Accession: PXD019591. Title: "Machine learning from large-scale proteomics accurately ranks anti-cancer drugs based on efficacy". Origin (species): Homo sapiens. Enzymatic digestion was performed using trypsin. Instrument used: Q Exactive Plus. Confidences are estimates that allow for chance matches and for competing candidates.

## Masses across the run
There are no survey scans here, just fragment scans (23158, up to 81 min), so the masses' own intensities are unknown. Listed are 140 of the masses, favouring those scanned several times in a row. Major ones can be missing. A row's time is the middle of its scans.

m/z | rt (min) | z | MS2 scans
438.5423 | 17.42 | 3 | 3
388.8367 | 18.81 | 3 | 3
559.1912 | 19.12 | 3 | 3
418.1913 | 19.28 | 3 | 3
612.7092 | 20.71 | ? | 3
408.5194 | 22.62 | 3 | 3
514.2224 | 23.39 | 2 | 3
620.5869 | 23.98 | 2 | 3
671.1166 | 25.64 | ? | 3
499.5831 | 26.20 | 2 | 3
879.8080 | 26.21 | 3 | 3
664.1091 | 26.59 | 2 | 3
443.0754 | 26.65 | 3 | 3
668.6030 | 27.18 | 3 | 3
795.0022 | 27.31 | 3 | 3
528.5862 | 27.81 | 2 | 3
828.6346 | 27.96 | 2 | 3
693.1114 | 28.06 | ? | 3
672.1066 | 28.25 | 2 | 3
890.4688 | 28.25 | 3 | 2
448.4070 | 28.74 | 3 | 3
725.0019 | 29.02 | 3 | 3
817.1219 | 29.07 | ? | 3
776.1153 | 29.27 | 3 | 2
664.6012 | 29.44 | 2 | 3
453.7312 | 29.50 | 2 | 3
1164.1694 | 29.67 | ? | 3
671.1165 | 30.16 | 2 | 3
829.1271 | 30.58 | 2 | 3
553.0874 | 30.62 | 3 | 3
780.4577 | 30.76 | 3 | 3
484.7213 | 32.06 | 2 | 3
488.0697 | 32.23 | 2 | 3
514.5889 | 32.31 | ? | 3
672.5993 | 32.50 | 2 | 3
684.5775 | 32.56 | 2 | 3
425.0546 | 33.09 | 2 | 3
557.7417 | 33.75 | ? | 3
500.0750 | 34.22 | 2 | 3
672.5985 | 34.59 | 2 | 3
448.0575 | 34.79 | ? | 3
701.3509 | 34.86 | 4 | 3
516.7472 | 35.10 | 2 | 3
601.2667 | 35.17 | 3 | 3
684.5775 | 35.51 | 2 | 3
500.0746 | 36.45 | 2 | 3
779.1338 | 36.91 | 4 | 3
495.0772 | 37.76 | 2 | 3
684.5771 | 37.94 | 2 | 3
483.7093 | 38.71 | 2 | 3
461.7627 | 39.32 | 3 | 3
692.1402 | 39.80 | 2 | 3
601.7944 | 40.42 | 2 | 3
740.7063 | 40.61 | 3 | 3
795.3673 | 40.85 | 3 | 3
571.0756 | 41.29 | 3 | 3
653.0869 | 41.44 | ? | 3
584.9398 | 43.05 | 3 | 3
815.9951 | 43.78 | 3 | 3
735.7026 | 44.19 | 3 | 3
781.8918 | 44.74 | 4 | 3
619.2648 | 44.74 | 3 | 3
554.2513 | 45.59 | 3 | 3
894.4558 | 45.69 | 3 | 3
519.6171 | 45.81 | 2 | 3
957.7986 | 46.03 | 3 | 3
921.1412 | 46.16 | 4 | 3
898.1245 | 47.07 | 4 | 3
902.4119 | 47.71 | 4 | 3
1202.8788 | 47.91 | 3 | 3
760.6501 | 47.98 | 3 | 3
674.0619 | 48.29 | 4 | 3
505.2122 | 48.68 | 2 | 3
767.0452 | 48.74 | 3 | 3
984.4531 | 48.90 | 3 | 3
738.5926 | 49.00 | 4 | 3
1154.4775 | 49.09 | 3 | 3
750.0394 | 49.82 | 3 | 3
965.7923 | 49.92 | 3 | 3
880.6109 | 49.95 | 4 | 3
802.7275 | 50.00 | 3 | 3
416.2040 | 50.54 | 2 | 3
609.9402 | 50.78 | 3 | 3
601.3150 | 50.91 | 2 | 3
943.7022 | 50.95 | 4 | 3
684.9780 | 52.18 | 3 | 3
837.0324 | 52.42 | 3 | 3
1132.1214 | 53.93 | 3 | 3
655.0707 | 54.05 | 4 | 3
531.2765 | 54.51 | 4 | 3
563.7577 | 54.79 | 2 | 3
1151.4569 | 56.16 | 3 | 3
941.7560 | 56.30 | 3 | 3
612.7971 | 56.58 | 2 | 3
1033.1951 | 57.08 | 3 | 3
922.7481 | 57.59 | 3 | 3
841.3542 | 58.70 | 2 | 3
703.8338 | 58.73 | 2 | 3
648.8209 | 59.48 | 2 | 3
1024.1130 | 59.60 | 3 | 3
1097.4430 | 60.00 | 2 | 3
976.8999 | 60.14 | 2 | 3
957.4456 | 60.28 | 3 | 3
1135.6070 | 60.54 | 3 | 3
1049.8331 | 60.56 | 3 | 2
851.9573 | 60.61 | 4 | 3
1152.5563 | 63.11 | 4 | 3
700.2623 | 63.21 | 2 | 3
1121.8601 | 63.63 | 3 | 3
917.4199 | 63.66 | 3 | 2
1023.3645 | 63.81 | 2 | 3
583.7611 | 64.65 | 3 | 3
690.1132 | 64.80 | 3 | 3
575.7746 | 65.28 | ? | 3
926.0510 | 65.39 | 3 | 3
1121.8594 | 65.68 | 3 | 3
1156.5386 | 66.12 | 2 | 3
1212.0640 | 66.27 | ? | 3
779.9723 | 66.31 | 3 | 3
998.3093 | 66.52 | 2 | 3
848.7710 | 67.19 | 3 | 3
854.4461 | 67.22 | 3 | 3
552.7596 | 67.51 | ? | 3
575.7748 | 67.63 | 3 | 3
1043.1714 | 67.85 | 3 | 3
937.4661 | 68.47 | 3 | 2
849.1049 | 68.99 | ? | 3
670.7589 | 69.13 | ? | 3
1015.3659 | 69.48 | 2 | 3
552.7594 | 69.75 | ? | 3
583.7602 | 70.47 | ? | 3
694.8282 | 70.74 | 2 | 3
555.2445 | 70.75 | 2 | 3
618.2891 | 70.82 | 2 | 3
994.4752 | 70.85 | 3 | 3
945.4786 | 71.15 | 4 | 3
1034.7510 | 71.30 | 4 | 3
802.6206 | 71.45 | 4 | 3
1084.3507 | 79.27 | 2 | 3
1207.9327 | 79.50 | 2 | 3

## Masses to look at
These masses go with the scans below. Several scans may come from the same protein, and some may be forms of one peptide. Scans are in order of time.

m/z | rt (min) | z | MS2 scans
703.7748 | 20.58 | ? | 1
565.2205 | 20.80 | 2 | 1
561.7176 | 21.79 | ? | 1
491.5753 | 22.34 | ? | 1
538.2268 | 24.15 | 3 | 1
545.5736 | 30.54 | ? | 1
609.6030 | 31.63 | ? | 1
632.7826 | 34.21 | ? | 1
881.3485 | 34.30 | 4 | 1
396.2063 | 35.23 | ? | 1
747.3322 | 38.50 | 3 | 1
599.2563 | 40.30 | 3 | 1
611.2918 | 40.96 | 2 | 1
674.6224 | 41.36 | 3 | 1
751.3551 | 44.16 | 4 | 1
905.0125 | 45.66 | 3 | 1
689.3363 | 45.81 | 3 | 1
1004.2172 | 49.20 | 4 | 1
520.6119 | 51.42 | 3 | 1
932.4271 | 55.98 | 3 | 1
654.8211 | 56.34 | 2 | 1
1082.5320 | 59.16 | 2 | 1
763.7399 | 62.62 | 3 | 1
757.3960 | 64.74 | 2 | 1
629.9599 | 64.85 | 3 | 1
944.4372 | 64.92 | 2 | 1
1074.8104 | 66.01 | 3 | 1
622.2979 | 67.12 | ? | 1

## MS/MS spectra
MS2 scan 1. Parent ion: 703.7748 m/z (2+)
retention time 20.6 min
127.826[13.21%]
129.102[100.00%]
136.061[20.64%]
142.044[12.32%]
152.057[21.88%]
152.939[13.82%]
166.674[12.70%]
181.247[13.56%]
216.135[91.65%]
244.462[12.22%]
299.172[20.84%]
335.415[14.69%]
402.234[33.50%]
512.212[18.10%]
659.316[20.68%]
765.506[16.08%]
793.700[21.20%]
Peptide: SKT[+79.9663]PSS[+79.9663]PC[+57.0215]PASK
Probability correct: 0.70
Runners-up: SKT[+79.9663]PS[+79.9663]SPC[+57.0215]PASK, probability 0.15; something unlisted, probability 0.15
Source protein: Inner centromere protein (INCENP, Q9NQS7)
Labelled peaks (first sequence): {"y1-H2O": 129.102, "b2": 216.135, "y4": 402.234, "b3-H3PO4": 299.172, "y6": 659.316}

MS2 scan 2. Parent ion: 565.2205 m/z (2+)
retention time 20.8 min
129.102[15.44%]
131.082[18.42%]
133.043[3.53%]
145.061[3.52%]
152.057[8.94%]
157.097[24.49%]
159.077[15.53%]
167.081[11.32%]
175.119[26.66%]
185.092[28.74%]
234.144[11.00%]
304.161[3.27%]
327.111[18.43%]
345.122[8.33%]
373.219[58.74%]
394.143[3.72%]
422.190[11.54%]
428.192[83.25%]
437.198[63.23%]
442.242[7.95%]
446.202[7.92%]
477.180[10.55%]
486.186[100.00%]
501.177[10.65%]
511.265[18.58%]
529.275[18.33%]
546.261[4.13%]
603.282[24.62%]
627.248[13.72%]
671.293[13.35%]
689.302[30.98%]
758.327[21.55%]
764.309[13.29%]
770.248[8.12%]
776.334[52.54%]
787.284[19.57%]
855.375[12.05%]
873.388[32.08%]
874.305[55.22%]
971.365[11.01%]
Peptide: ASPSC[+57.0215]SS[+79.9663]PTR
Probability correct: 0.95
Source protein: NOP protein chaperone 1 (NOPCHAP1, Q8N5I9)
Labelled peaks: {"y8^2": 486.186, "y8-H3PO4^2": 437.198, "y3": 373.219, "y7": 874.305, "y7-H3PO4": 776.334, "y8-H3PO4": 873.388, "y6-H3PO4": 689.302, "SP internal": 185.092, "y1": 175.119, "SP-CO internal": 157.097, "y6": 787.284, "PSC[+57.0215]-H2O internal": 327.111, "a2": 131.082, "y5-H3PO4": 529.275, "b2": 159.077, "y5": 627.248, "SP-H2O internal": 167.081, "y8": 971.365, "y8-H2O^2": 477.180, "PSC[+57.0215] internal": 345.122, "y6-NH3": 770.248, "y4-H3PO4": 442.242, "y6^2": 394.143, "immonium C(cam)": 133.043}

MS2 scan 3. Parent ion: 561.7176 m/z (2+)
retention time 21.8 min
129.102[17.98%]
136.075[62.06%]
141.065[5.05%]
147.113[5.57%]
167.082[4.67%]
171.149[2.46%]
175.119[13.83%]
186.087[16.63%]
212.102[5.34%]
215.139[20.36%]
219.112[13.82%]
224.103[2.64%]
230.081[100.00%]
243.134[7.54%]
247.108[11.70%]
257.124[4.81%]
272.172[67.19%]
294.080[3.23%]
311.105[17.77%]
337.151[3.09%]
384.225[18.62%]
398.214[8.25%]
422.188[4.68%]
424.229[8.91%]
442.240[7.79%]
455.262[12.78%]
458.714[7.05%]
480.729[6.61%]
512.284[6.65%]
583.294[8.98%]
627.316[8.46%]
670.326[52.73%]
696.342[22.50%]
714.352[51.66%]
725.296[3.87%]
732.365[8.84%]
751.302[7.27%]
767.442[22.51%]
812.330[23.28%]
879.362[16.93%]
Peptide: YM[+15.9949]SGQTS[+79.9663]PR
Probability correct: 0.95
Source protein: Rab5 GDP/GTP exchange factor (RABGEF1, Q9UJ41)
Labelled peaks: {"y2": 272.172, "immonium Y": 136.075, "y7-H3PO4": 714.352, "y7": 812.330, "b2": 311.105, "y1": 175.119, "b2-CH4SO": 247.108, "y6-H3PO4": 627.316, "y4-H3PO4": 442.240, "y6": 725.296}

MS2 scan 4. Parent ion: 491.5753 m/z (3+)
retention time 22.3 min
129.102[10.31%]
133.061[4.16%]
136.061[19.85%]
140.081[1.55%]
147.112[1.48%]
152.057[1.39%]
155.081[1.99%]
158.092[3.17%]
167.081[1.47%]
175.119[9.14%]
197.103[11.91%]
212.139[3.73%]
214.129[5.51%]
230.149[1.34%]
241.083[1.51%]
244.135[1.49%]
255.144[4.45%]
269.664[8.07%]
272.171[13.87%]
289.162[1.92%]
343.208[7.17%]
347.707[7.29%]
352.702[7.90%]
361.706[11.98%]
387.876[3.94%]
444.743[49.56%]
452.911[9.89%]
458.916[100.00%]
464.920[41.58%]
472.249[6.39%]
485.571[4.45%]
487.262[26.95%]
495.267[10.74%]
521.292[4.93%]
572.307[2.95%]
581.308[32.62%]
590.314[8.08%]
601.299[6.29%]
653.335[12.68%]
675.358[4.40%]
Peptide: GRPARPSPS[+79.9663]PTGGR
Probability correct: 0.95
Source protein: Centrosomal protein CCDC61 (CCDC61, Q9Y6R9)
Labelled peaks: {"precursor-H3PO4^3": 458.916, "b9-H3PO4^2": 444.743, "y12-H3PO4^2": 581.308, "y5": 487.262, "y7-H3PO4": 653.335, "b7^2": 361.706, "b2-NH3": 197.103, "y1": 175.119, "b5^2": 269.664, "b7-H2O^2": 352.702, "b2": 214.129, "b5-NH3": 521.292, "precursor-H2O^3": 485.571, "y1-NH3": 158.092, "b12-H3PO4^2": 572.307, "y3": 289.162, "y5^2": 244.135}

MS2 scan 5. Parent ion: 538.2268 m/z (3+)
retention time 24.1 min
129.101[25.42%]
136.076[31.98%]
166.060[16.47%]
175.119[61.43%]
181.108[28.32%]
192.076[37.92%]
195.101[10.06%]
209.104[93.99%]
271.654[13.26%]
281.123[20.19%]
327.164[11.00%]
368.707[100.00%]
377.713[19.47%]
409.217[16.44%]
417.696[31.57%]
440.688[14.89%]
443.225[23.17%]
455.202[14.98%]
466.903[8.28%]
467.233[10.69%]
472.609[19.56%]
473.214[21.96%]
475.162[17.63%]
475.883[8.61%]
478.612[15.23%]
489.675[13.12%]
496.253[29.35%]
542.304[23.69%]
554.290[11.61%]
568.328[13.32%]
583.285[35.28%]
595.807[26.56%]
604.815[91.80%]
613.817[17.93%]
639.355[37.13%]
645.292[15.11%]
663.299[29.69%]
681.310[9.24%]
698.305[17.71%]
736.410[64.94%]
Peptide: AHTFSHPPS[+79.9663]S[+79.9663]TKR
Probability correct: 0.50
Runners-up: AHTFSHPPS[+79.9663]ST[+79.9663]KR, probability 0.15; AHTFSHPPSS[+79.9663]T[+79.9663]KR, probability 0.15; something unlisted, probability 0.20
Source protein: TBC1 domain family member 4 (TBC1D4, O60343), if the peptide is right
Labelled peaks (first sequence): {"b2": 209.104, "y1": 175.119, "y7-H3PO4^2": 417.696, "b6-H2O": 663.299, "a2": 181.108, "HTFS internal": 473.214, "b6": 681.310}

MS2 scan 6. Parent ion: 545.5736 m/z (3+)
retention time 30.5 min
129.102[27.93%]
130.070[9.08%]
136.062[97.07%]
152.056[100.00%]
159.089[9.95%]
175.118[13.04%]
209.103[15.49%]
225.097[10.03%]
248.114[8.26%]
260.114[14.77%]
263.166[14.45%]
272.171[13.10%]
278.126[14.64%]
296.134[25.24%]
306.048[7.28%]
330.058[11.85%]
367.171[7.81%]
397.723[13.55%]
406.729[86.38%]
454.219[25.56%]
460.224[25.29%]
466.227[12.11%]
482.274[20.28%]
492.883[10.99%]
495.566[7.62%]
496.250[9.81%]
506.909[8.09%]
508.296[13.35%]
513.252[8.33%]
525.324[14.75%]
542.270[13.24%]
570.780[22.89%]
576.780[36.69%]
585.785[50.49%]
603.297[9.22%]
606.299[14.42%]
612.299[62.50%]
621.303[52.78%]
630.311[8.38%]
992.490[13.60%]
Peptide: ASHASS[+79.9663]SDWTPRPR
Probability correct: 0.35
Runners-up: ASHASSSDWT[+79.9663]PRPR, probability 0.30; ASHASSS[+79.9663]DWTPRPR, probability 0.30
Source protein: NAD-dependent protein deacetylase sirtuin-1 (SIRT1, Q96EB6)
Labelled peaks (first sequence): {"y6^2": 406.729, "y11-H3PO4^2": 621.303, "y10-H3PO4^2": 585.785, "b3": 296.134, "y4": 525.324, "b3-H2O": 278.126, "y4^2": 263.166, "y6-H2O^2": 397.723, "y4-NH3": 508.296, "y9-H3PO4^2": 542.270, "y2": 272.171, "y1": 175.118, "y12^3": 492.883, "immonium W": 159.089, "b4": 367.171}

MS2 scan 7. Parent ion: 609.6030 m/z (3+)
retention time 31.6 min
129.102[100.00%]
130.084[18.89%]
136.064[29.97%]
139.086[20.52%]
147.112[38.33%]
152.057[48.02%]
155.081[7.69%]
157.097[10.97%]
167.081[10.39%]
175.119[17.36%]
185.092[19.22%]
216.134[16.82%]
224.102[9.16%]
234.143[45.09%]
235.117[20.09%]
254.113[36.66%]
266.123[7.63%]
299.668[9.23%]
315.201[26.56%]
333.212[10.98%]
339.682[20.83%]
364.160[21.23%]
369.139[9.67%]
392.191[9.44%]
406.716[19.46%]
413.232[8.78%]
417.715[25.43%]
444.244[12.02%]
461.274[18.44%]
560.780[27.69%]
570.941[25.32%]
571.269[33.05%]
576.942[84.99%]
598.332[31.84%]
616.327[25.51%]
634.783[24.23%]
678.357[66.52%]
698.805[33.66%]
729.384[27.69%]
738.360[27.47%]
Peptide: S[+79.9663]PSDEYKDNLHQVSK
Probability correct: 0.70
Runners-up: SPS[+79.9663]DEYKDNLHQVSK, probability 0.30
Source protein: mRNA turnover protein 4 homolog (MRTO4, Q9UKD2)
Labelled peaks (first sequence): {"y1-H2O": 129.102, "precursor-H3PO4^3": 576.942, "y2": 234.143, "y1": 147.112, "b3-H3PO4": 254.113, "b12-H3PO4^2": 698.805, "y5": 598.332, "y12^2": 738.360, "y3-H2O": 315.201, "y10^2": 616.327, "b11-H3PO4^2": 634.783, "PS internal": 185.092, "y1-NH3": 130.084, "y4": 461.274, "y2-H2O": 216.134, "y4-NH3": 444.244, "y3": 333.212, "PS-CO internal": 157.097, "b2-H3PO4": 167.081, "b4-H3PO4": 369.139, "y5^2": 299.668, "y7^2": 413.232, "HQ internal": 266.123}

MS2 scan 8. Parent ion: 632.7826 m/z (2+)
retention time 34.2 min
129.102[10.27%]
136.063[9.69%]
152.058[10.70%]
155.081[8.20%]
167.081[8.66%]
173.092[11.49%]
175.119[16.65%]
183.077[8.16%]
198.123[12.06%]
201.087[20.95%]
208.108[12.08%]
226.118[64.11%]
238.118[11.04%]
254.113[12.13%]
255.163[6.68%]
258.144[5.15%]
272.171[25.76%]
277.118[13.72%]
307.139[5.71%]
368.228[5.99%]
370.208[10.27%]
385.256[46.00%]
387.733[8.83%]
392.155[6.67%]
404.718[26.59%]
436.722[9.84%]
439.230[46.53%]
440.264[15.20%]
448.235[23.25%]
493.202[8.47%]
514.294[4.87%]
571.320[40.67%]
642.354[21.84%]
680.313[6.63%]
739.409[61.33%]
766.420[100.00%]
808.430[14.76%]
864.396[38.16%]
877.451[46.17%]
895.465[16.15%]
Peptide: EAASS[+79.9663]PAGEPLR
Probability correct: 0.98
Source protein: NAD-dependent protein deacetylase sirtuin-1 (SIRT1, Q96EB6)
Labelled peaks: {"PAG internal": 226.118, "y7": 739.409, "y3": 385.256, "y5": 571.320, "y8-H3PO4^2": 404.718, "y9-H3PO4^2": 448.235, "y6": 642.354, "b2": 201.087, "y1": 175.119, "y9-H3PO4": 895.465, "y8-H3PO4": 808.430, "b3-H2O": 254.113, "a2": 173.092, "y7^2": 370.208, "b2-H2O": 183.077, "y3-NH3": 368.228, "y4": 514.294}

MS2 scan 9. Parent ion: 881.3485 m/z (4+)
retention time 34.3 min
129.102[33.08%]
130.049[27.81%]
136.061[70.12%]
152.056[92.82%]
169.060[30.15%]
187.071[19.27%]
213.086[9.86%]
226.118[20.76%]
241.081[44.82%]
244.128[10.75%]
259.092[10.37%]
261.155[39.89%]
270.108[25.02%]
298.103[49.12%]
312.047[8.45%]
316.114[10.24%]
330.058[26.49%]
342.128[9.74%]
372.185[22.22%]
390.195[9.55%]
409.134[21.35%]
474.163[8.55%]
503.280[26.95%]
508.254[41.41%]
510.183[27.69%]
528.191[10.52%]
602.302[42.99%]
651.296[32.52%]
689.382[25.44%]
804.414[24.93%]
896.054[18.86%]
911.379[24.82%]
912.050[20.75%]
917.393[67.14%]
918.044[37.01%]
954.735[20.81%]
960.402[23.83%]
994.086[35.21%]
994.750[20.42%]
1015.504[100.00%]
Peptide: EGEETEGS[+79.9663]EEDDKENDKTEEM[+15.9949]PNDSVLENK
Probability correct: 0.50
Runners-up: EGEETEGSEEDDKENDKT[+79.9663]EEM[+15.9949]PNDSVLENK, probability 0.25; EGEET[+79.9663]EGSEEDDKENDKTEEM[+15.9949]PNDSVLENK, probability 0.15
Source protein: Nuclear autoantigenic sperm protein (NASP, P49321)
Labelled peaks (first sequence): {"y9": 1015.504, "b3-H2O": 298.103, "y9^2": 508.254, "y2": 261.155, "y1-H2O": 129.102, "b2-H2O": 169.060, "y4": 503.280, "y6": 689.382, "y7": 804.414, "y3-H2O": 372.185, "b2": 187.071, "y2-NH3": 244.128, "b5-H2O": 528.191, "b3": 316.114, "y3": 390.195, "M[+15.9949]PND internal": 474.163}

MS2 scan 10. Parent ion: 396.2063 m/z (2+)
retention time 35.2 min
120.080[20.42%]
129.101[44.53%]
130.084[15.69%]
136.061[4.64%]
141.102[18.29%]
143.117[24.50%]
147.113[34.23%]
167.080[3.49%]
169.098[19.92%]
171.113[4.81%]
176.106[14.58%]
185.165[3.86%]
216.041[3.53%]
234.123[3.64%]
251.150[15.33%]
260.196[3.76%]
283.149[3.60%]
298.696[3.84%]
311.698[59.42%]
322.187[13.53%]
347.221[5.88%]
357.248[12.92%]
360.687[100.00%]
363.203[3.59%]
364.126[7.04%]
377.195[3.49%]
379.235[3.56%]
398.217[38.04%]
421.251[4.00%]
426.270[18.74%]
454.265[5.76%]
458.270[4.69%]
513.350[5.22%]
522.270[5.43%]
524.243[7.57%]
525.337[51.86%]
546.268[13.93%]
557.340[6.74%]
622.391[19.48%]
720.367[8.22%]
Peptide: APVS[+79.9663]PLK
Probability correct: 0.99
Source protein: Ribosomal protein S6 kinase beta-2 (RPS6KB2, Q9UBS0)
Labelled peaks: {"y6^2": 360.687, "y6-H3PO4^2": 311.698, "y5-H3PO4": 525.337, "y1-H2O": 129.101, "y1": 147.113, "b2": 169.098, "y6-H3PO4": 622.391, "y4-H3PO4": 426.270, "a2": 141.102, "y1-NH3": 130.084, "y3": 357.248, "y6": 720.367, "y4": 524.243, "PVS[+79.9663] internal": 364.126, "precursor-H3PO4^2": 347.221, "y2": 260.196}

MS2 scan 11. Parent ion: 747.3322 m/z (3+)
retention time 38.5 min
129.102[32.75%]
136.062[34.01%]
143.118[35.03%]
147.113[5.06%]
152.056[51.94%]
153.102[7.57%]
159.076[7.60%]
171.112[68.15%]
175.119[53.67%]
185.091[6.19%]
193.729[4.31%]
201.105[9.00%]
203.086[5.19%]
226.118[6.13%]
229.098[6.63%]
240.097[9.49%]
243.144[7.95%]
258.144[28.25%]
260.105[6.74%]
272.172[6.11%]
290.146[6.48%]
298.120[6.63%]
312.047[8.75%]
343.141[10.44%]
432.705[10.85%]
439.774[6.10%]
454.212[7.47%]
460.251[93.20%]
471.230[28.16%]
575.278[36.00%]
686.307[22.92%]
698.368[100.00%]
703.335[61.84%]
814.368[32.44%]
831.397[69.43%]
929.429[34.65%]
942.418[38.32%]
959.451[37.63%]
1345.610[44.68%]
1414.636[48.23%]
Peptide: VASPMNKS[+79.9663]PSAMQQQDGLDR
Probability correct: 0.85
Runners-up: VASPMNKSPS[+79.9663]AMQQQDGLDR, probability 0.10
Source protein: TBC1 domain family member 4 (TBC1D4, O60343)
Labelled peaks (first sequence): {"y4": 460.251, "y7": 831.397, "b2": 171.112, "y6": 703.335, "y1": 175.119, "y13-H3PO4": 1414.636, "y12": 1345.610, "y8-NH3": 942.418, "y8": 959.451, "y5": 575.278, "a2": 143.118, "y7-NH3": 814.368, "b3": 258.144, "y8-H2O^2": 471.230, "y6-NH3": 686.307, "PMN internal": 343.141, "PM-CO internal": 201.105, "NK internal": 243.144, "AS internal": 159.076, "b2-H2O": 153.102, "MQ internal": 260.105, "PM internal": 229.098, "y2": 290.146, "SP internal": 185.091, "AM internal": 203.086}

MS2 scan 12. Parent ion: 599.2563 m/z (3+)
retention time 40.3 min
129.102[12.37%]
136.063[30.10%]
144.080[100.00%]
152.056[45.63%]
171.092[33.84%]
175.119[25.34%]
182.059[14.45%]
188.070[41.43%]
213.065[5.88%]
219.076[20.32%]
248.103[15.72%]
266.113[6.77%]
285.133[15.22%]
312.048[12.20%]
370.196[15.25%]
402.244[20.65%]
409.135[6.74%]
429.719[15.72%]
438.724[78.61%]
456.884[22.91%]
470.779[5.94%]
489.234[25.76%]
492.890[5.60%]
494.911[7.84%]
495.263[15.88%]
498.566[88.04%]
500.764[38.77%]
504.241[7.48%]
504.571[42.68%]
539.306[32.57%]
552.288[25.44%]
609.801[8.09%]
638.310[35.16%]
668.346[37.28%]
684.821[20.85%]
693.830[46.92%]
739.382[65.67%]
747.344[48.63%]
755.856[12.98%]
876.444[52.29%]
Peptide: no peptide assigned

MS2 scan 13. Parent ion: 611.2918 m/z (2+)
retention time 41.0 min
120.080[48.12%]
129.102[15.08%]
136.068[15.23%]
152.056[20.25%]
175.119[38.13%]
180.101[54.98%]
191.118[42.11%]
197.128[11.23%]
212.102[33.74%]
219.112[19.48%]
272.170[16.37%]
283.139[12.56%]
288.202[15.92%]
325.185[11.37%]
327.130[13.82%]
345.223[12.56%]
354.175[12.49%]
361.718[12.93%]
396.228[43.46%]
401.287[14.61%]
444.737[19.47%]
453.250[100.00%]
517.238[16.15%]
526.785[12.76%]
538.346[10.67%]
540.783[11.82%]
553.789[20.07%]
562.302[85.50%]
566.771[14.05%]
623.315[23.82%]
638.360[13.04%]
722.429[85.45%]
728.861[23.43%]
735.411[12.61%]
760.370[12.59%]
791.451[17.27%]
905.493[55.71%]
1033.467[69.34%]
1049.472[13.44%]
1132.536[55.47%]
Peptide: AFNS[+79.9663]PSHLIR
Probability correct: 0.99
Source protein: Zinc finger protein 320 (ZNF320, A2RRD8)
Labelled peaks: {"y8-H3PO4^2": 453.250, "precursor-H3PO4^2": 562.302, "y6": 722.429, "y8-H3PO4": 905.493, "y9-H2O": 1132.536, "immonium F": 120.080, "y7-H3PO4^2": 396.228, "a2": 191.118, "y1": 175.119, "b2": 219.112, "y7-H3PO4": 791.451, "y2": 288.202, "y3": 401.287, "y9-H2O^2": 566.771, "y6^2": 361.718, "y9-H3PO4^2": 526.785, "y4": 538.346}

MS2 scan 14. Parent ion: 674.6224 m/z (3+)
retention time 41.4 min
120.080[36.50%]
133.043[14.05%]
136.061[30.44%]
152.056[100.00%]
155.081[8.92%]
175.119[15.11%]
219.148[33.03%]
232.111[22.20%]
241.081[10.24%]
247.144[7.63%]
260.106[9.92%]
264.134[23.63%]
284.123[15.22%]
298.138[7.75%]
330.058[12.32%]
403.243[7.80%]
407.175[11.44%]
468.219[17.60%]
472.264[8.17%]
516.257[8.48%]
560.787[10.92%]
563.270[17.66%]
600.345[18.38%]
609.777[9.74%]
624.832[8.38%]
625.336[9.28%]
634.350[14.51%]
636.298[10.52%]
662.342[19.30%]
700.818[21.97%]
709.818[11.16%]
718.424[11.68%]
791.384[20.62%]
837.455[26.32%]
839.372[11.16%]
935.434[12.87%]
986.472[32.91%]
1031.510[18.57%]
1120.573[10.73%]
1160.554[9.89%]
Peptide: VFC[+57.0215]VEEEDS[+79.9663]ESSLQKR
Probability correct: 0.90
Source protein: Ribosomal RNA processing protein 1 homolog B (RRP1B, Q14684)
Labelled peaks: {"immonium F": 120.080, "a2": 219.148, "y9-H3PO4": 1031.510, "y1": 175.119, "immonium C(cam)": 133.043, "y6": 718.424, "b3": 407.175, "y14-H3PO4^2": 839.372, "y12-H3PO4^2": 709.818, "y10-H3PO4": 1160.554, "y9-H3PO4^2": 516.257, "b2": 247.144}

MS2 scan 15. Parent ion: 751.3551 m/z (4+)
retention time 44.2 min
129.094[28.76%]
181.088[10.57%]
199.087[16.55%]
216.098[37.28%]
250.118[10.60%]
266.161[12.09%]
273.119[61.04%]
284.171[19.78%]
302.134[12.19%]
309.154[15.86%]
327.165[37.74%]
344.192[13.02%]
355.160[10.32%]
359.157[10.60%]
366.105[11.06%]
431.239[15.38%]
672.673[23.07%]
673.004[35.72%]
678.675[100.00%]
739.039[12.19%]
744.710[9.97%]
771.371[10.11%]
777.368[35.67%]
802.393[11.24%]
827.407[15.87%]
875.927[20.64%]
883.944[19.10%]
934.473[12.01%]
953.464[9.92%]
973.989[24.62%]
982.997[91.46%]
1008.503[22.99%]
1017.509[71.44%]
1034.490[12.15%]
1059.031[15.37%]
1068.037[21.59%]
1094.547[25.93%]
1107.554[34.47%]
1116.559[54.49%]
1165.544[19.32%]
Peptide: TNGVSDVPTS[+79.9663]PTLQRPTHMNQMVFHK
Probability correct: 0.90
Source protein: Tyrosine-protein kinase JAK2 (JAK2, O60674)
Labelled peaks: {"y16^2": 982.997, "y17-H3PO4^2": 1017.509, "b3": 273.119, "y19-H3PO4^2": 1116.559, "b2": 216.098, "y19^3": 777.368, "y16-H2O^2": 973.989, "y18-H3PO4^2": 1068.037, "y2": 284.171, "y19^2": 1165.544, "y14^2": 883.944, "y13^2": 827.407, "y3": 431.239, "VSD internal": 302.134, "y8": 1034.490, "y2-H2O": 266.161, "y15^2": 934.473, "PTS[+79.9663] internal": 366.105, "GVSD internal": 359.157, "b4-NH3": 355.160}

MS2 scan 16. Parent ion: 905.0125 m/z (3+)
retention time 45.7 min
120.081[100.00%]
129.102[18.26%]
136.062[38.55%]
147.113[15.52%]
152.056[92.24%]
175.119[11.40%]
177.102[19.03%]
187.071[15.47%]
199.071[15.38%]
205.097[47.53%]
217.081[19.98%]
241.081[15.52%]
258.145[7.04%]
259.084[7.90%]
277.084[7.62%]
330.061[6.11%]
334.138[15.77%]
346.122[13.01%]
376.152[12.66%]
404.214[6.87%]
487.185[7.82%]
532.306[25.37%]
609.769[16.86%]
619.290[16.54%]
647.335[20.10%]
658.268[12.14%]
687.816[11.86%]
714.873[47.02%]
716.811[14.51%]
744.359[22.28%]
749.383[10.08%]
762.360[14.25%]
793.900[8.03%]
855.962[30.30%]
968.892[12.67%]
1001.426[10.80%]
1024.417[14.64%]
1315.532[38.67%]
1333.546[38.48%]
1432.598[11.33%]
Peptide: FGESEEVEM[+15.9949]EVES[+79.9663]DEEDDKQEK
Probability correct: 0.90
Source protein: Splicing factor 3A subunit 1 (SF3A1, Q15459)
Labelled peaks: {"immonium F": 120.081, "b2": 205.097, "y11-H3PO4": 1333.546, "y4": 532.306, "y6-H2O": 744.359, "y5": 647.335, "ES internal": 217.081, "a2": 177.102, "y1-H2O": 129.102, "b3": 334.138, "y1": 147.113, "GE internal": 187.071, "ES-H2O internal": 199.071, "y12-H3PO4^2": 716.811, "y6": 762.360, "ESE internal": 346.122, "y16-H3PO4^2": 968.892, "VEM[+15.9949] internal": 376.152, "y12-H3PO4": 1432.598, "EM[+15.9949] internal": 277.084, "y2-H2O": 258.145, "y3": 404.214}

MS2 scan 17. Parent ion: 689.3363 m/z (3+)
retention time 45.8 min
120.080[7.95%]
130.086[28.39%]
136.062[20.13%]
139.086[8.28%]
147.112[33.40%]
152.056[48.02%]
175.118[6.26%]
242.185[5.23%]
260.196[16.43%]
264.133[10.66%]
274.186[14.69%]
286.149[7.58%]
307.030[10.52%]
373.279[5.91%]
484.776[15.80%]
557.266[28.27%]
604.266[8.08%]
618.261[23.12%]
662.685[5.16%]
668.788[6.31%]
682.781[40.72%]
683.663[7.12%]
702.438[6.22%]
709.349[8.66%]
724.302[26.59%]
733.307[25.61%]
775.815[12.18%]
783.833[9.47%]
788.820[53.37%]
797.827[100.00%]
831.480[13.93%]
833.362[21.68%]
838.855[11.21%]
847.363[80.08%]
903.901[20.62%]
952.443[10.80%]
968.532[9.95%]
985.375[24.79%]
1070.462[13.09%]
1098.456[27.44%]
Peptide: REVGDY[+79.9663]GQLHETEVLLK
Probability correct: 0.99
Source protein: Tyrosine-protein kinase JAK2 (JAK2, O60674)
Labelled peaks: {"b13^2": 797.827, "b14^2": 847.363, "b13-H2O^2": 788.820, "b11^2": 682.781, "y1": 147.112, "y1-NH3": 130.086, "b5": 557.266, "b9": 1098.456, "b12-H2O^2": 724.302, "b12^2": 733.307, "b8": 985.375, "b10^2": 618.261, "b15^2": 903.901, "y2": 260.196, "y8^2": 484.776, "y7": 831.480, "a9": 1070.462, "b14-NH3^2": 838.855, "y8": 968.532, "b2": 286.149, "precursor-NH3^3": 683.663, "y6": 702.438, "y3": 373.279, "y2-H2O": 242.185}

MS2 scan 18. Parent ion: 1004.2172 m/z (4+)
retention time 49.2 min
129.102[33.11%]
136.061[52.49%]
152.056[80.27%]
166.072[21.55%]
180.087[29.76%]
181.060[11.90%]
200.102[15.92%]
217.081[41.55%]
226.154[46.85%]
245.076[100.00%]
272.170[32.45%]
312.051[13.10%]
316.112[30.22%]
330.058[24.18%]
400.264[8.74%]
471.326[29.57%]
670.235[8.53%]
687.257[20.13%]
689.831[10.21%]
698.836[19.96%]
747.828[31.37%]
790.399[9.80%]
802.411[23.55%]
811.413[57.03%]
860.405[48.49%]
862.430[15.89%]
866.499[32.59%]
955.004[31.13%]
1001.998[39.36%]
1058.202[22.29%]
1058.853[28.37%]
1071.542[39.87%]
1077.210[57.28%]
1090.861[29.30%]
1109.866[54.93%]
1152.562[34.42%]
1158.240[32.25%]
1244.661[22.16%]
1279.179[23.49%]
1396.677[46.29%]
Peptide: DEAQNEGPATESEAPLKEDGLLPKPLS[+79.9663]SGGEEEEKPR
Probability correct: 0.45
Runners-up: DEAQNEGPATESEAPLKEDGLLPKPLSS[+79.9663]GGEEEEKPR, probability 0.45
Source protein: Cell cycle and apoptosis regulator protein 2 (CCAR2, Q8N163)
Labelled peaks (first sequence): {"b2": 245.076, "y15-H3PO4^2": 811.413, "y31^3": 1109.866, "y15^2": 860.405, "PK internal": 226.154, "y13-H3PO4": 1396.677, "a2": 217.081, "y18^2": 1001.998, "y2": 272.170, "y13^2": 747.828, "b3": 316.112, "y30^3": 1090.861, "b6": 687.257, "y13-H3PO4^2": 698.836, "AQ internal": 200.102, "y23^3": 862.430, "y3": 400.264, "b6-NH3": 670.235}

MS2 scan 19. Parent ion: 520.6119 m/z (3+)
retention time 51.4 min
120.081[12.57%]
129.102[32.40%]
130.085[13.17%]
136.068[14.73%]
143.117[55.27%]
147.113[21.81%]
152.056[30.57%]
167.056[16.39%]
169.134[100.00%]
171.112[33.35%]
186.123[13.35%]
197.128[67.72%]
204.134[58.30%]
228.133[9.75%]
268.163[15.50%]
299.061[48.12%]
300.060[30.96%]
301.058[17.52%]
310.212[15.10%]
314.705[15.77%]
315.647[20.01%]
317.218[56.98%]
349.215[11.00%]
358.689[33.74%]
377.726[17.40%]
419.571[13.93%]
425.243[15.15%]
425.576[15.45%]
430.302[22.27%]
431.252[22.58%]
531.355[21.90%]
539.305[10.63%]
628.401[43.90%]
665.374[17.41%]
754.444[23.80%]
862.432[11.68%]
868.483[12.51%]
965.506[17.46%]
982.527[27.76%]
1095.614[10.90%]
Peptide: VAPVINNGS[+79.9663]PTILGK
Probability correct: 0.99
Source protein: Metastasis-associated protein MTA1 (MTA1, Q13330)
Labelled peaks: {"PV-CO internal": 169.134, "PV internal": 197.128, "y2": 204.134, "y3": 317.218, "a2": 143.117, "y6": 628.401, "b2": 171.112, "y1-H2O": 129.102, "y10-H3PO4": 982.527, "y8-H3PO4": 754.444, "y4": 430.302, "y1": 147.113, "y8-H3PO4^2": 377.726, "y6^2": 314.705, "b3": 268.163, "PVI internal": 310.212, "y2-H2O": 186.123, "y1-NH3": 130.085, "y9-H3PO4": 868.483, "y7-H3PO4^2": 349.215, "y11-H3PO4": 1095.614, "IN internal": 228.133}

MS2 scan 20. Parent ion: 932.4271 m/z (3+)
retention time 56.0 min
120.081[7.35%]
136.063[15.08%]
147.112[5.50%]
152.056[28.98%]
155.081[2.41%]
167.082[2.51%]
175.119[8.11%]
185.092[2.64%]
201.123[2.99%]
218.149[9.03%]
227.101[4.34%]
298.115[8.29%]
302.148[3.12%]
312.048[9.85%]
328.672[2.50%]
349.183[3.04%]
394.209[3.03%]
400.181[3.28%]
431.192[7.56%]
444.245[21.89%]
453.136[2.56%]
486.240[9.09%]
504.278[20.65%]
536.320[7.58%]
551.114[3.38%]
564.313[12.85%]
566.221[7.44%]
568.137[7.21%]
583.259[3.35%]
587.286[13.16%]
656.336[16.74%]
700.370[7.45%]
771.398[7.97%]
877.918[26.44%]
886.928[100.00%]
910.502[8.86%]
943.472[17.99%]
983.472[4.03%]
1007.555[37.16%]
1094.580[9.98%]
Peptide: NNS[+79.9663]GDILDIPSSQNSSSLNALTHSSR via the M+1 peak
Probability correct: 0.90
Source protein: Kinesin-like protein KIF14 (KIF14, Q15058)
Labelled peaks: {"y17^2": 886.928, "y17-H2O^2": 877.918, "y18^2": 943.472, "y5": 587.286, "y4": 486.240, "b3-H3PO4": 298.115, "y1": 175.119, "y7": 771.398, "y6": 700.370, "b5": 568.137, "b5-NH3": 551.114, "PSSQ internal": 400.181, "y3": 349.183, "SL internal": 201.123, "PS internal": 185.092, "S[+79.9663]GDI internal": 453.136, "PS-H2O internal": 167.082}

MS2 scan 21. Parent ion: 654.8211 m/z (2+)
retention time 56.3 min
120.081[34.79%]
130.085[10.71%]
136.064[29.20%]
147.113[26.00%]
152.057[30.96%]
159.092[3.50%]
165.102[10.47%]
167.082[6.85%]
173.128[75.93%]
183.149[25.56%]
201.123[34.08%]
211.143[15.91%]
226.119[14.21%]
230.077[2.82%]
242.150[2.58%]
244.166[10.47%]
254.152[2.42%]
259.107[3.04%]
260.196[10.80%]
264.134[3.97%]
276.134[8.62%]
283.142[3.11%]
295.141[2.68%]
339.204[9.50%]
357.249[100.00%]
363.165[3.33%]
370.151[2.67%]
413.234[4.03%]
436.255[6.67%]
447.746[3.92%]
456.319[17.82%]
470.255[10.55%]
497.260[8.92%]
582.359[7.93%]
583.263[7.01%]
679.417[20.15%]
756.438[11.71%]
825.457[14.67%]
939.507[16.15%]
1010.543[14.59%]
Peptide: SLANS[+79.9663]GGWVPIK
Probability correct: 0.99
Source protein: Centrosomal protein CCDC61 (CCDC61, Q9Y6R9)
Labelled peaks: {"y3": 357.249, "a2": 173.128, "b2": 201.123, "y1": 147.113, "PI-CO internal": 183.149, "y4": 456.319, "y9-H3PO4": 939.507, "PI internal": 211.143, "y8-H3PO4": 825.457, "y10-H3PO4": 1010.543, "y7": 756.438, "y2": 260.196, "y1-NH3": 130.085, "y9-H3PO4^2": 470.255, "a3": 244.166, "y8-H3PO4^2": 413.234, "immonium W": 159.092, "b3-H2O": 254.152}

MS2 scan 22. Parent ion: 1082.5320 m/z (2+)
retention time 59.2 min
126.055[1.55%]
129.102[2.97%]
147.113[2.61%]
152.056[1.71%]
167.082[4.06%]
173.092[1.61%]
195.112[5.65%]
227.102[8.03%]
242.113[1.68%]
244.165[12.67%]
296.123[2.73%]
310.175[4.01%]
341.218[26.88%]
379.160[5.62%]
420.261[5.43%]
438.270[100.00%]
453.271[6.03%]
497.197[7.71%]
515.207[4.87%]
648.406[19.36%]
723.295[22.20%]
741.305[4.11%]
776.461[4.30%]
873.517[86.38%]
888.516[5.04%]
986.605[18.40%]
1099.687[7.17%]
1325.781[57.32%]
Peptide: ATGDTS[+79.9663]PEPELLPGAPLPPPK
Probability correct: 0.85
Runners-up: ATGDT[+79.9663]SPEPELLPGAPLPPPK, probability 0.15
Source protein: Eukaryotic translation initiation factor 3 subunit G (EIF3G, O75821)
Labelled peaks (first sequence): {"y4": 438.270, "y9": 873.517, "y13": 1325.781, "y3": 341.218, "y6": 648.406, "y10": 986.605, "y2": 244.165, "PE internal": 227.102, "y11": 1099.687, "PELL internal": 453.271, "PP internal": 195.112, "y4-H2O": 420.261, "b6-H3PO4": 515.207, "y8": 776.461, "b8-H3PO4": 741.305, "y1-H2O": 129.102, "y1": 147.113, "b2": 173.092}

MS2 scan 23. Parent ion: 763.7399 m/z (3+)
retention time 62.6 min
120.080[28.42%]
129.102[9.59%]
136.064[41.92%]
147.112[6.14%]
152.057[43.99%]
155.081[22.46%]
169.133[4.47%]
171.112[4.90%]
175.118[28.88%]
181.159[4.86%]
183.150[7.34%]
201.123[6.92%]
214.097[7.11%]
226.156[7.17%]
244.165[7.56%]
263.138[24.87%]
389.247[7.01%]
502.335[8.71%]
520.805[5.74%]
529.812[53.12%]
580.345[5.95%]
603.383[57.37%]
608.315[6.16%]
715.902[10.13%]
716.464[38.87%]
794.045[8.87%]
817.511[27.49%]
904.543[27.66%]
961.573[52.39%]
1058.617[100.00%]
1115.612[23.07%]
Peptide: GELES[+79.9663]PKPLVTPGSTLTLLTR
Probability correct: 0.90
Runners-up: GELESPKPLVT[+79.9663]PGSTLTLLTR, probability 0.05
Source protein: Homeobox protein TGIF2 (TGIF2, Q9GZN2)
Labelled peaks (first sequence): {"y10": 1058.617, "y5": 603.383, "y10^2": 529.812, "y9": 961.573, "y6": 716.464, "y1": 175.118, "y8": 904.543, "y7": 817.511, "PG internal": 155.081, "y4": 502.335, "PK internal": 226.156, "y3": 389.247, "VT internal": 201.123, "y10-H2O^2": 520.805}

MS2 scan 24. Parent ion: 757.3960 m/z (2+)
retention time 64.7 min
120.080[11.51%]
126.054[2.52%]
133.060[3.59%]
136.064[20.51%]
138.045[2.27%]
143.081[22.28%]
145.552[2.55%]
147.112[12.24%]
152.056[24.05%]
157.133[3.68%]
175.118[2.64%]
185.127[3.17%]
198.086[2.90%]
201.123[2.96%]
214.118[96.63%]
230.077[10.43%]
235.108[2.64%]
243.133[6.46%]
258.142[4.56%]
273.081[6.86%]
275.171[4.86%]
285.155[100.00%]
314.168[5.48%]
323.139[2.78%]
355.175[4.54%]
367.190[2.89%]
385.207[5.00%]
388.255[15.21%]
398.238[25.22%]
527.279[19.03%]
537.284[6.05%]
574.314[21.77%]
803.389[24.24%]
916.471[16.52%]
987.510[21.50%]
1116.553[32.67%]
Peptide: [+43.0058]-VAAIEALNDGELQK
Probability correct: 0.90
Source protein: Putative protein FAM10A4 (ST13P4, Q8IZP2) (or a close relative)
Labelled peaks: {"b3": 285.155, "b2": 214.118, "y10": 1116.553, "b4": 398.238, "y7": 803.389, "b1": 143.081, "y5": 574.314, "y9": 987.510, "b5": 527.279, "y8": 916.471, "y3": 388.255, "y1": 147.112, "ND internal": 230.077, "IE internal": 243.133, "AIE internal": 314.168, "AAIE internal": 385.207, "y2": 275.171, "y2-NH3": 258.142, "AI-CO internal": 157.133, "AI internal": 185.127}

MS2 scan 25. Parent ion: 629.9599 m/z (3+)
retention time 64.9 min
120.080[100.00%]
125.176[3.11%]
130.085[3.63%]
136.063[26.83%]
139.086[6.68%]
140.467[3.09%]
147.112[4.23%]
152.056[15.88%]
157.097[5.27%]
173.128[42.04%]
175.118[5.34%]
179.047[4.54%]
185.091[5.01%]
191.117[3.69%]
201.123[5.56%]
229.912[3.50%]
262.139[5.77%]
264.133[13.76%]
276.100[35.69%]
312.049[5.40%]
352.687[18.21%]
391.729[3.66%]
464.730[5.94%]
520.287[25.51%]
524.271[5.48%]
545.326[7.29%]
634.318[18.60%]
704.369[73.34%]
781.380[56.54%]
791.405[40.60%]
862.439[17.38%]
Peptide: SPPSS[+79.9663]PVFFASPSPTFR
Probability correct: 0.50
Runners-up: S[+79.9663]PPSSPVFFASPSPTFR, probability 0.25; SPPS[+79.9663]SPVFFASPSPTFR, probability 0.20
Source protein: Isoform 2 of 3',5'-cyclic-AMP phosphodiesterase 4A (PDE4A, P27815-2)
Labelled peaks (first sequence): {"immonium F": 120.080, "y6": 704.369, "b8-H3PO4": 781.380, "y7": 791.405, "y4": 520.287, "b7-H3PO4": 634.318, "y6^2": 352.687, "y8": 862.439, "b3-H2O": 264.133, "y1": 175.118, "a2": 157.097, "b2": 185.091}

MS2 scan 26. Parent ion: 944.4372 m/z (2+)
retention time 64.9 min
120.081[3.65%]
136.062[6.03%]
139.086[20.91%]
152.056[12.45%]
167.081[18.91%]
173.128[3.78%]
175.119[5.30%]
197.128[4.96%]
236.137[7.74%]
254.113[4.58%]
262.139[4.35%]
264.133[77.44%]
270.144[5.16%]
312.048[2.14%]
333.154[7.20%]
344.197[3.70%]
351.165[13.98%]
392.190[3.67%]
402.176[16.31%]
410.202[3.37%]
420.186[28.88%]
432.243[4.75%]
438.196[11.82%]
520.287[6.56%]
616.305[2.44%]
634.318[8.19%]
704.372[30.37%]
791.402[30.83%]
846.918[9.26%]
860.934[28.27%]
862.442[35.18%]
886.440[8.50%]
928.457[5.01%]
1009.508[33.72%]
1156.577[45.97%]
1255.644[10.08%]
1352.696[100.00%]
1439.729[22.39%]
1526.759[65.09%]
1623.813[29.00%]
Peptide: S[+79.9663]PPSSPVFFASPSPTFR
Probability correct: 0.99
Source protein: Isoform 2 of 3',5'-cyclic-AMP phosphodiesterase 4A (PDE4A, P27815-2)
Labelled peaks: {"y12": 1352.696, "b3-H3PO4": 264.133, "y14": 1526.759, "y10": 1156.577, "y8": 862.442, "y9": 1009.508, "y7": 791.402, "y6": 704.372, "y15": 1623.813, "y16^2": 860.934, "y13": 1439.729, "b2-H3PO4": 167.081, "b4-H3PO4": 351.165, "b5-H3PO4": 438.196, "y11": 1255.644, "b7-H3PO4": 634.318, "y4": 520.287, "y1": 175.119, "b9-H3PO4": 928.457, "PV internal": 197.128, "PVF internal": 344.197, "immonium F": 120.081}

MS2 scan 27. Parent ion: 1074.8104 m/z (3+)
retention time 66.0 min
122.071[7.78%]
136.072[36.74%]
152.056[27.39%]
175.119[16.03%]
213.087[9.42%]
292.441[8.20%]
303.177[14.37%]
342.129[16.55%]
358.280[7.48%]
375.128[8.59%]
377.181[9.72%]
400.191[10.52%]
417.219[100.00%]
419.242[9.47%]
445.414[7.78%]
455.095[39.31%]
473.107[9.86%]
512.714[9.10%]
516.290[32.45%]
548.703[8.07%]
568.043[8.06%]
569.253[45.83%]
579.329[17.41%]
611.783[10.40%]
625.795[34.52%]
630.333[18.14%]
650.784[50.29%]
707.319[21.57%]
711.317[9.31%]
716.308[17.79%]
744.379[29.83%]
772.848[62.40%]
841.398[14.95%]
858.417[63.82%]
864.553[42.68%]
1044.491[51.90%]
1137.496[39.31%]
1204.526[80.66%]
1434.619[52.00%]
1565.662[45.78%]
Peptide: LPRPDGC[+57.0215]PDEIYMIMTEC[+57.0215]WNNNVNQR
Probability correct: 0.99
Source protein: Tyrosine-protein kinase JAK2 (JAK2, O60674)
Labelled peaks: {"y3": 417.219, "y9": 1204.526, "y7": 858.417, "b13^2": 772.848, "y11": 1434.619, "y8": 1044.491, "b10^2": 569.253, "y12": 1565.662, "b10": 1137.496, "b11^2": 625.795, "y4": 516.290, "y6": 744.379, "b12^2": 707.319, "y5": 630.333, "b5": 579.329, "PDE internal": 342.129, "y1": 175.119, "y7-NH3": 841.398, "y2": 303.177, "y3-NH3": 400.191, "PD internal": 213.087}

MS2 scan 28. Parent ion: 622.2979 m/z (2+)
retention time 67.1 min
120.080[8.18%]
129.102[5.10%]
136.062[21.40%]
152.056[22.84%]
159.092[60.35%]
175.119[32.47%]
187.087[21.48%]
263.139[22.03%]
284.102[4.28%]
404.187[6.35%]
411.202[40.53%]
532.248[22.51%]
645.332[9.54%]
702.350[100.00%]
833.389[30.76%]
Peptide: [-17.0265]-QLWMGLQNDR
Probability correct: 0.99
Source protein: Autophagy protein 5 (ATG5, Q9H1Y0)
Labelled peaks: {"y6": 702.350, "immonium W": 159.092, "b3": 411.202, "y1": 175.119, "y7": 833.389, "y4": 532.248, "y5": 645.332, "y3": 404.187}

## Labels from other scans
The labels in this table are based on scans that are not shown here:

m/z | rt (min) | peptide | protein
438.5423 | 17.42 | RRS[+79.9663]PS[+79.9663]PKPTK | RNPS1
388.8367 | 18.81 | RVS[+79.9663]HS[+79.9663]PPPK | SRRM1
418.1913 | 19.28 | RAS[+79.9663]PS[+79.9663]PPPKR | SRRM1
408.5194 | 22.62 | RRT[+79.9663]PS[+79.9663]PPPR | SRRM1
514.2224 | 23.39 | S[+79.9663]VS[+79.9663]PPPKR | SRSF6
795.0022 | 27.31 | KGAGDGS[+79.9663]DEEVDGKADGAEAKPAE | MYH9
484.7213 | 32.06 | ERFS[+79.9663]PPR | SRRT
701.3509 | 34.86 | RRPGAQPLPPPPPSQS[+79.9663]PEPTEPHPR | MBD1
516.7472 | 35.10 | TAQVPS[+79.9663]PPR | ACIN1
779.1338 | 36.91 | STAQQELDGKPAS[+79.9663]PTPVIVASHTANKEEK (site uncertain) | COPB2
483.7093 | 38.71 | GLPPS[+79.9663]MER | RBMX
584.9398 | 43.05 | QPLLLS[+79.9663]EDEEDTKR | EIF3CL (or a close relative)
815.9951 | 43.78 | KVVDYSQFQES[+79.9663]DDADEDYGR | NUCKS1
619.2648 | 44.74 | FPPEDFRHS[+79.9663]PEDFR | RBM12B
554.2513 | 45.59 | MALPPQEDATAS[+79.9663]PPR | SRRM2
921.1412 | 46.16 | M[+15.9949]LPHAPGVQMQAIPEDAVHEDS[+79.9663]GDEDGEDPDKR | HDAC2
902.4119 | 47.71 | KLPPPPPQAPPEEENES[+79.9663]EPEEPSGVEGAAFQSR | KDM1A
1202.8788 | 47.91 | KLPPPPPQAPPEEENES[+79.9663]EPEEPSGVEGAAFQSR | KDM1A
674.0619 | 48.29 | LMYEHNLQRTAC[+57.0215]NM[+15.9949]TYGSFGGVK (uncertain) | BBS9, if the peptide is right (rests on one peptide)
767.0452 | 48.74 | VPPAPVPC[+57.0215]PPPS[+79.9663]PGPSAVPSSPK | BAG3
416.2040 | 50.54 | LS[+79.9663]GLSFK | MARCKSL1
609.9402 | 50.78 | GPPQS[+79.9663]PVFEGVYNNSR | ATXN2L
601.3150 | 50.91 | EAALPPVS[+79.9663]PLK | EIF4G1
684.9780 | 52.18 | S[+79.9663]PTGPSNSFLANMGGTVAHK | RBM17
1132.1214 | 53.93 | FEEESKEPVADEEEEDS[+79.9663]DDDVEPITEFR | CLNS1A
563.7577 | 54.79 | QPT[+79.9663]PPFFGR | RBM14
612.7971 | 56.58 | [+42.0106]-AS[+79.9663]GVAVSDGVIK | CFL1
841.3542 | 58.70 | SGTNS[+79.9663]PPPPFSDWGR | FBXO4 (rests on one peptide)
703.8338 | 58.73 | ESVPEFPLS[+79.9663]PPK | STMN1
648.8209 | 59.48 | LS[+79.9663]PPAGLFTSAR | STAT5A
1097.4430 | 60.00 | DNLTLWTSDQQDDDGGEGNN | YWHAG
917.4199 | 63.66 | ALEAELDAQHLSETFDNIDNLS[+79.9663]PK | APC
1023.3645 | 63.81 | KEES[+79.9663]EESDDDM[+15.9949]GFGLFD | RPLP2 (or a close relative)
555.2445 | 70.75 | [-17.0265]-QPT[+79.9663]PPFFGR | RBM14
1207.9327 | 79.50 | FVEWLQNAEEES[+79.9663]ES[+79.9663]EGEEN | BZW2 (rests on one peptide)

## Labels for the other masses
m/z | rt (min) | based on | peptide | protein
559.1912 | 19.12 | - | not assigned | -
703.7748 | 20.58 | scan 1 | SKT[+79.9663]PSS[+79.9663]PC[+57.0215]PASK (site uncertain) | INCENP
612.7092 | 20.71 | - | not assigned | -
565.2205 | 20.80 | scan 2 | ASPSC[+57.0215]SS[+79.9663]PTR | NOPCHAP1
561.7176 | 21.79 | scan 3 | YM[+15.9949]SGQTS[+79.9663]PR | RABGEF1
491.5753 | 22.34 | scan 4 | GRPARPSPS[+79.9663]PTGGR | CCDC61
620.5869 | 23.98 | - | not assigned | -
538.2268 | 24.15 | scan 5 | AHTFSHPPS[+79.9663]S[+79.9663]TKR (uncertain) | TBC1D4, if the peptide is right
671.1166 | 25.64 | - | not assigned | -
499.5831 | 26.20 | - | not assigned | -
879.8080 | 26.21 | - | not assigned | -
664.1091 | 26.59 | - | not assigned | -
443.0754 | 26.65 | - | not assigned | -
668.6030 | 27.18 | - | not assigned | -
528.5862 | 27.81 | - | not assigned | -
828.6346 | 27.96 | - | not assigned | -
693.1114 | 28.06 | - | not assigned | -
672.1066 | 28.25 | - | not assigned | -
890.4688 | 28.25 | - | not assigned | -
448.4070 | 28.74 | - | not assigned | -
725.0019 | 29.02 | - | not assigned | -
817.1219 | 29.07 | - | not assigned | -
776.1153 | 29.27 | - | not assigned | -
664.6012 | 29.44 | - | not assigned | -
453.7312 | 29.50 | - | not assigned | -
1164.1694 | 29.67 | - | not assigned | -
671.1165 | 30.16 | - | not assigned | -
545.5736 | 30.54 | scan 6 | ASHASS[+79.9663]SDWTPRPR (site uncertain) | SIRT1
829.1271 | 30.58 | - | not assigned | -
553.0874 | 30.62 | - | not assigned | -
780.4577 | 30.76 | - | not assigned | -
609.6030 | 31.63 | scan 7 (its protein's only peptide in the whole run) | S[+79.9663]PSDEYKDNLHQVSK (site uncertain) | MRTO4 (rests on one peptide)
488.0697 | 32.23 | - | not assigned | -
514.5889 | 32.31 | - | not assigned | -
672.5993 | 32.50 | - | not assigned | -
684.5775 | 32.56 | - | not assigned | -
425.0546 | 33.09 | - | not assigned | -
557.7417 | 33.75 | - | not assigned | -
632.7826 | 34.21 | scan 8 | EAASS[+79.9663]PAGEPLR | SIRT1
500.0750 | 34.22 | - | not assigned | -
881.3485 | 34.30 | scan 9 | EGEETEGS[+79.9663]EEDDKENDKTEEM[+15.9949]PNDSVLENK (site uncertain) | NASP
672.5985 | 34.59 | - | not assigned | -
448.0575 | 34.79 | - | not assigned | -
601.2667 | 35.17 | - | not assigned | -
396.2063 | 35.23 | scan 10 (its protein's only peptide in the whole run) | APVS[+79.9663]PLK | RPS6KB2 (rests on one peptide)
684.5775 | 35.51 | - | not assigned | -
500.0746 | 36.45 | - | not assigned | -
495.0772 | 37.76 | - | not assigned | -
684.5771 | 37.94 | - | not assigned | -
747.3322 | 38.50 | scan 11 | VASPMNKS[+79.9663]PSAMQQQDGLDR (site uncertain) | TBC1D4
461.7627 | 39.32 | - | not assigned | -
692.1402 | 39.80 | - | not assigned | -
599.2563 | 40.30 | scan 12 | not assigned | -
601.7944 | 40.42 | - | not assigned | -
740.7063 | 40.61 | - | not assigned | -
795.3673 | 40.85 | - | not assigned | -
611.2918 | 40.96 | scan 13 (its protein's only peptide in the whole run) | AFNS[+79.9663]PSHLIR | ZNF320 (rests on one peptide)
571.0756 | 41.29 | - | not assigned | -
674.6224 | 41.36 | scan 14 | VFC[+57.0215]VEEEDS[+79.9663]ESSLQKR | RRP1B
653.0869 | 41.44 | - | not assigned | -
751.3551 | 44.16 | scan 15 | TNGVSDVPTS[+79.9663]PTLQRPTHMNQMVFHK | JAK2
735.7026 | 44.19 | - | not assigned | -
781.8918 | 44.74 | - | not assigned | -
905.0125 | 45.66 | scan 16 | FGESEEVEM[+15.9949]EVES[+79.9663]DEEDDKQEK | SF3A1
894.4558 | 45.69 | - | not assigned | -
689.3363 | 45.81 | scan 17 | REVGDY[+79.9663]GQLHETEVLLK | JAK2
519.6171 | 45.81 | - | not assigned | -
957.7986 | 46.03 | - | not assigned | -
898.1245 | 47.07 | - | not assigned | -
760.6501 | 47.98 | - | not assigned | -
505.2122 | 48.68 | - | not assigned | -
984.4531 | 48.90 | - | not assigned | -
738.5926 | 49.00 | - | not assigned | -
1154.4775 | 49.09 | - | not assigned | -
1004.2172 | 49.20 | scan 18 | DEAQNEGPATESEAPLKEDGLLPKPLS[+79.9663]SGGEEEEKPR (site uncertain) | CCAR2
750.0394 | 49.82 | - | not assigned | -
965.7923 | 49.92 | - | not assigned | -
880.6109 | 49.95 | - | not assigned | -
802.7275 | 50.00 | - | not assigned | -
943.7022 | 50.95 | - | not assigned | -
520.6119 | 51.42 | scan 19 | VAPVINNGS[+79.9663]PTILGK | MTA1
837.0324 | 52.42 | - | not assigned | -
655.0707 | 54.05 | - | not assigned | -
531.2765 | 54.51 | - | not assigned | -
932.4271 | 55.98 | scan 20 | NNS[+79.9663]GDILDIPSSQNSSSLNALTHSSR via the M+1 peak | KIF14
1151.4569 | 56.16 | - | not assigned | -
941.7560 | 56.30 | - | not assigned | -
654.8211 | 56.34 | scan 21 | SLANS[+79.9663]GGWVPIK | CCDC61
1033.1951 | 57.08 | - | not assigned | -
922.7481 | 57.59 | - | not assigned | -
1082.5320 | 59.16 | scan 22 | ATGDTS[+79.9663]PEPELLPGAPLPPPK (site uncertain) | EIF3G
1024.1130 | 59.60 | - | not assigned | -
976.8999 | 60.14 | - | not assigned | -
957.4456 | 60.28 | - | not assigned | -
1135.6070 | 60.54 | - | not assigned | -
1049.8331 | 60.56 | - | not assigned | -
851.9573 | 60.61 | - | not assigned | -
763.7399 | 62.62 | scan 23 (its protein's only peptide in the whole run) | GELES[+79.9663]PKPLVTPGSTLTLLTR (site uncertain) | TGIF2 (rests on one peptide)
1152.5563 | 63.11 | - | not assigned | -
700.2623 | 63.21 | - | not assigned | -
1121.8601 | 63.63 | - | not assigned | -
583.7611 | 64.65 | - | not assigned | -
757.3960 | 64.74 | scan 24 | [+43.0058]-VAAIEALNDGELQK | ST13P4 (or a close relative)
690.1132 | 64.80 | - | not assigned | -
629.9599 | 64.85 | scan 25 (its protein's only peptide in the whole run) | SPPSS[+79.9663]PVFFASPSPTFR (site uncertain) | PDE4A (rests on one peptide)
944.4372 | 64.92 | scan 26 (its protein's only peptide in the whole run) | S[+79.9663]PPSSPVFFASPSPTFR | PDE4A (rests on one peptide)
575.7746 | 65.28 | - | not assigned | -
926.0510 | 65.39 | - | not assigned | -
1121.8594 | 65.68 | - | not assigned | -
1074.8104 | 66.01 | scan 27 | LPRPDGC[+57.0215]PDEIYMIMTEC[+57.0215]WNNNVNQR | JAK2
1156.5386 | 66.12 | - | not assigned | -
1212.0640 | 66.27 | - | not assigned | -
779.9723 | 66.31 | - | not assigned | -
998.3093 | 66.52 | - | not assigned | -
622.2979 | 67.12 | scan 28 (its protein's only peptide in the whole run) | [-17.0265]-QLWMGLQNDR | ATG5 (rests on one peptide)
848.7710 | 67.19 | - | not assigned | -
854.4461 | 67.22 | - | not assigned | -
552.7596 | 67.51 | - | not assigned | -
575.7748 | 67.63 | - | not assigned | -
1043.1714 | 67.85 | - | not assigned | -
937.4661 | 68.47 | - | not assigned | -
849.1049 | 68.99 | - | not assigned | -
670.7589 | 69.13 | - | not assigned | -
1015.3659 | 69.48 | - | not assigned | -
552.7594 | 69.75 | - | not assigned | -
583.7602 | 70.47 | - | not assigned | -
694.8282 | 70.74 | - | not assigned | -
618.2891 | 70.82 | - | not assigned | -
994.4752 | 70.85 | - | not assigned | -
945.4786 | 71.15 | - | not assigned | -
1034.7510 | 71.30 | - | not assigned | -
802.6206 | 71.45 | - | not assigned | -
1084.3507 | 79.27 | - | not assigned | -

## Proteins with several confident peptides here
- Scans 4 and 21: 2 peptides of Centrosomal protein CCDC61 (CCDC61, Q9Y6R9). These scans cover residues 328-341 and 469-480 of its 512 residues.
- Scans 6 and 8: 2 peptides of NAD-dependent protein deacetylase sirtuin-1 (SIRT1, Q96EB6). These scans cover residues 23-34 and 168-181 of its 747 residues.
- Scans 15, 17 and 27: 3 peptides of Tyrosine-protein kinase JAK2 (JAK2, O60674). These scans cover residues 514-539, 565-581 and 1088-1113 of its 1132 residues.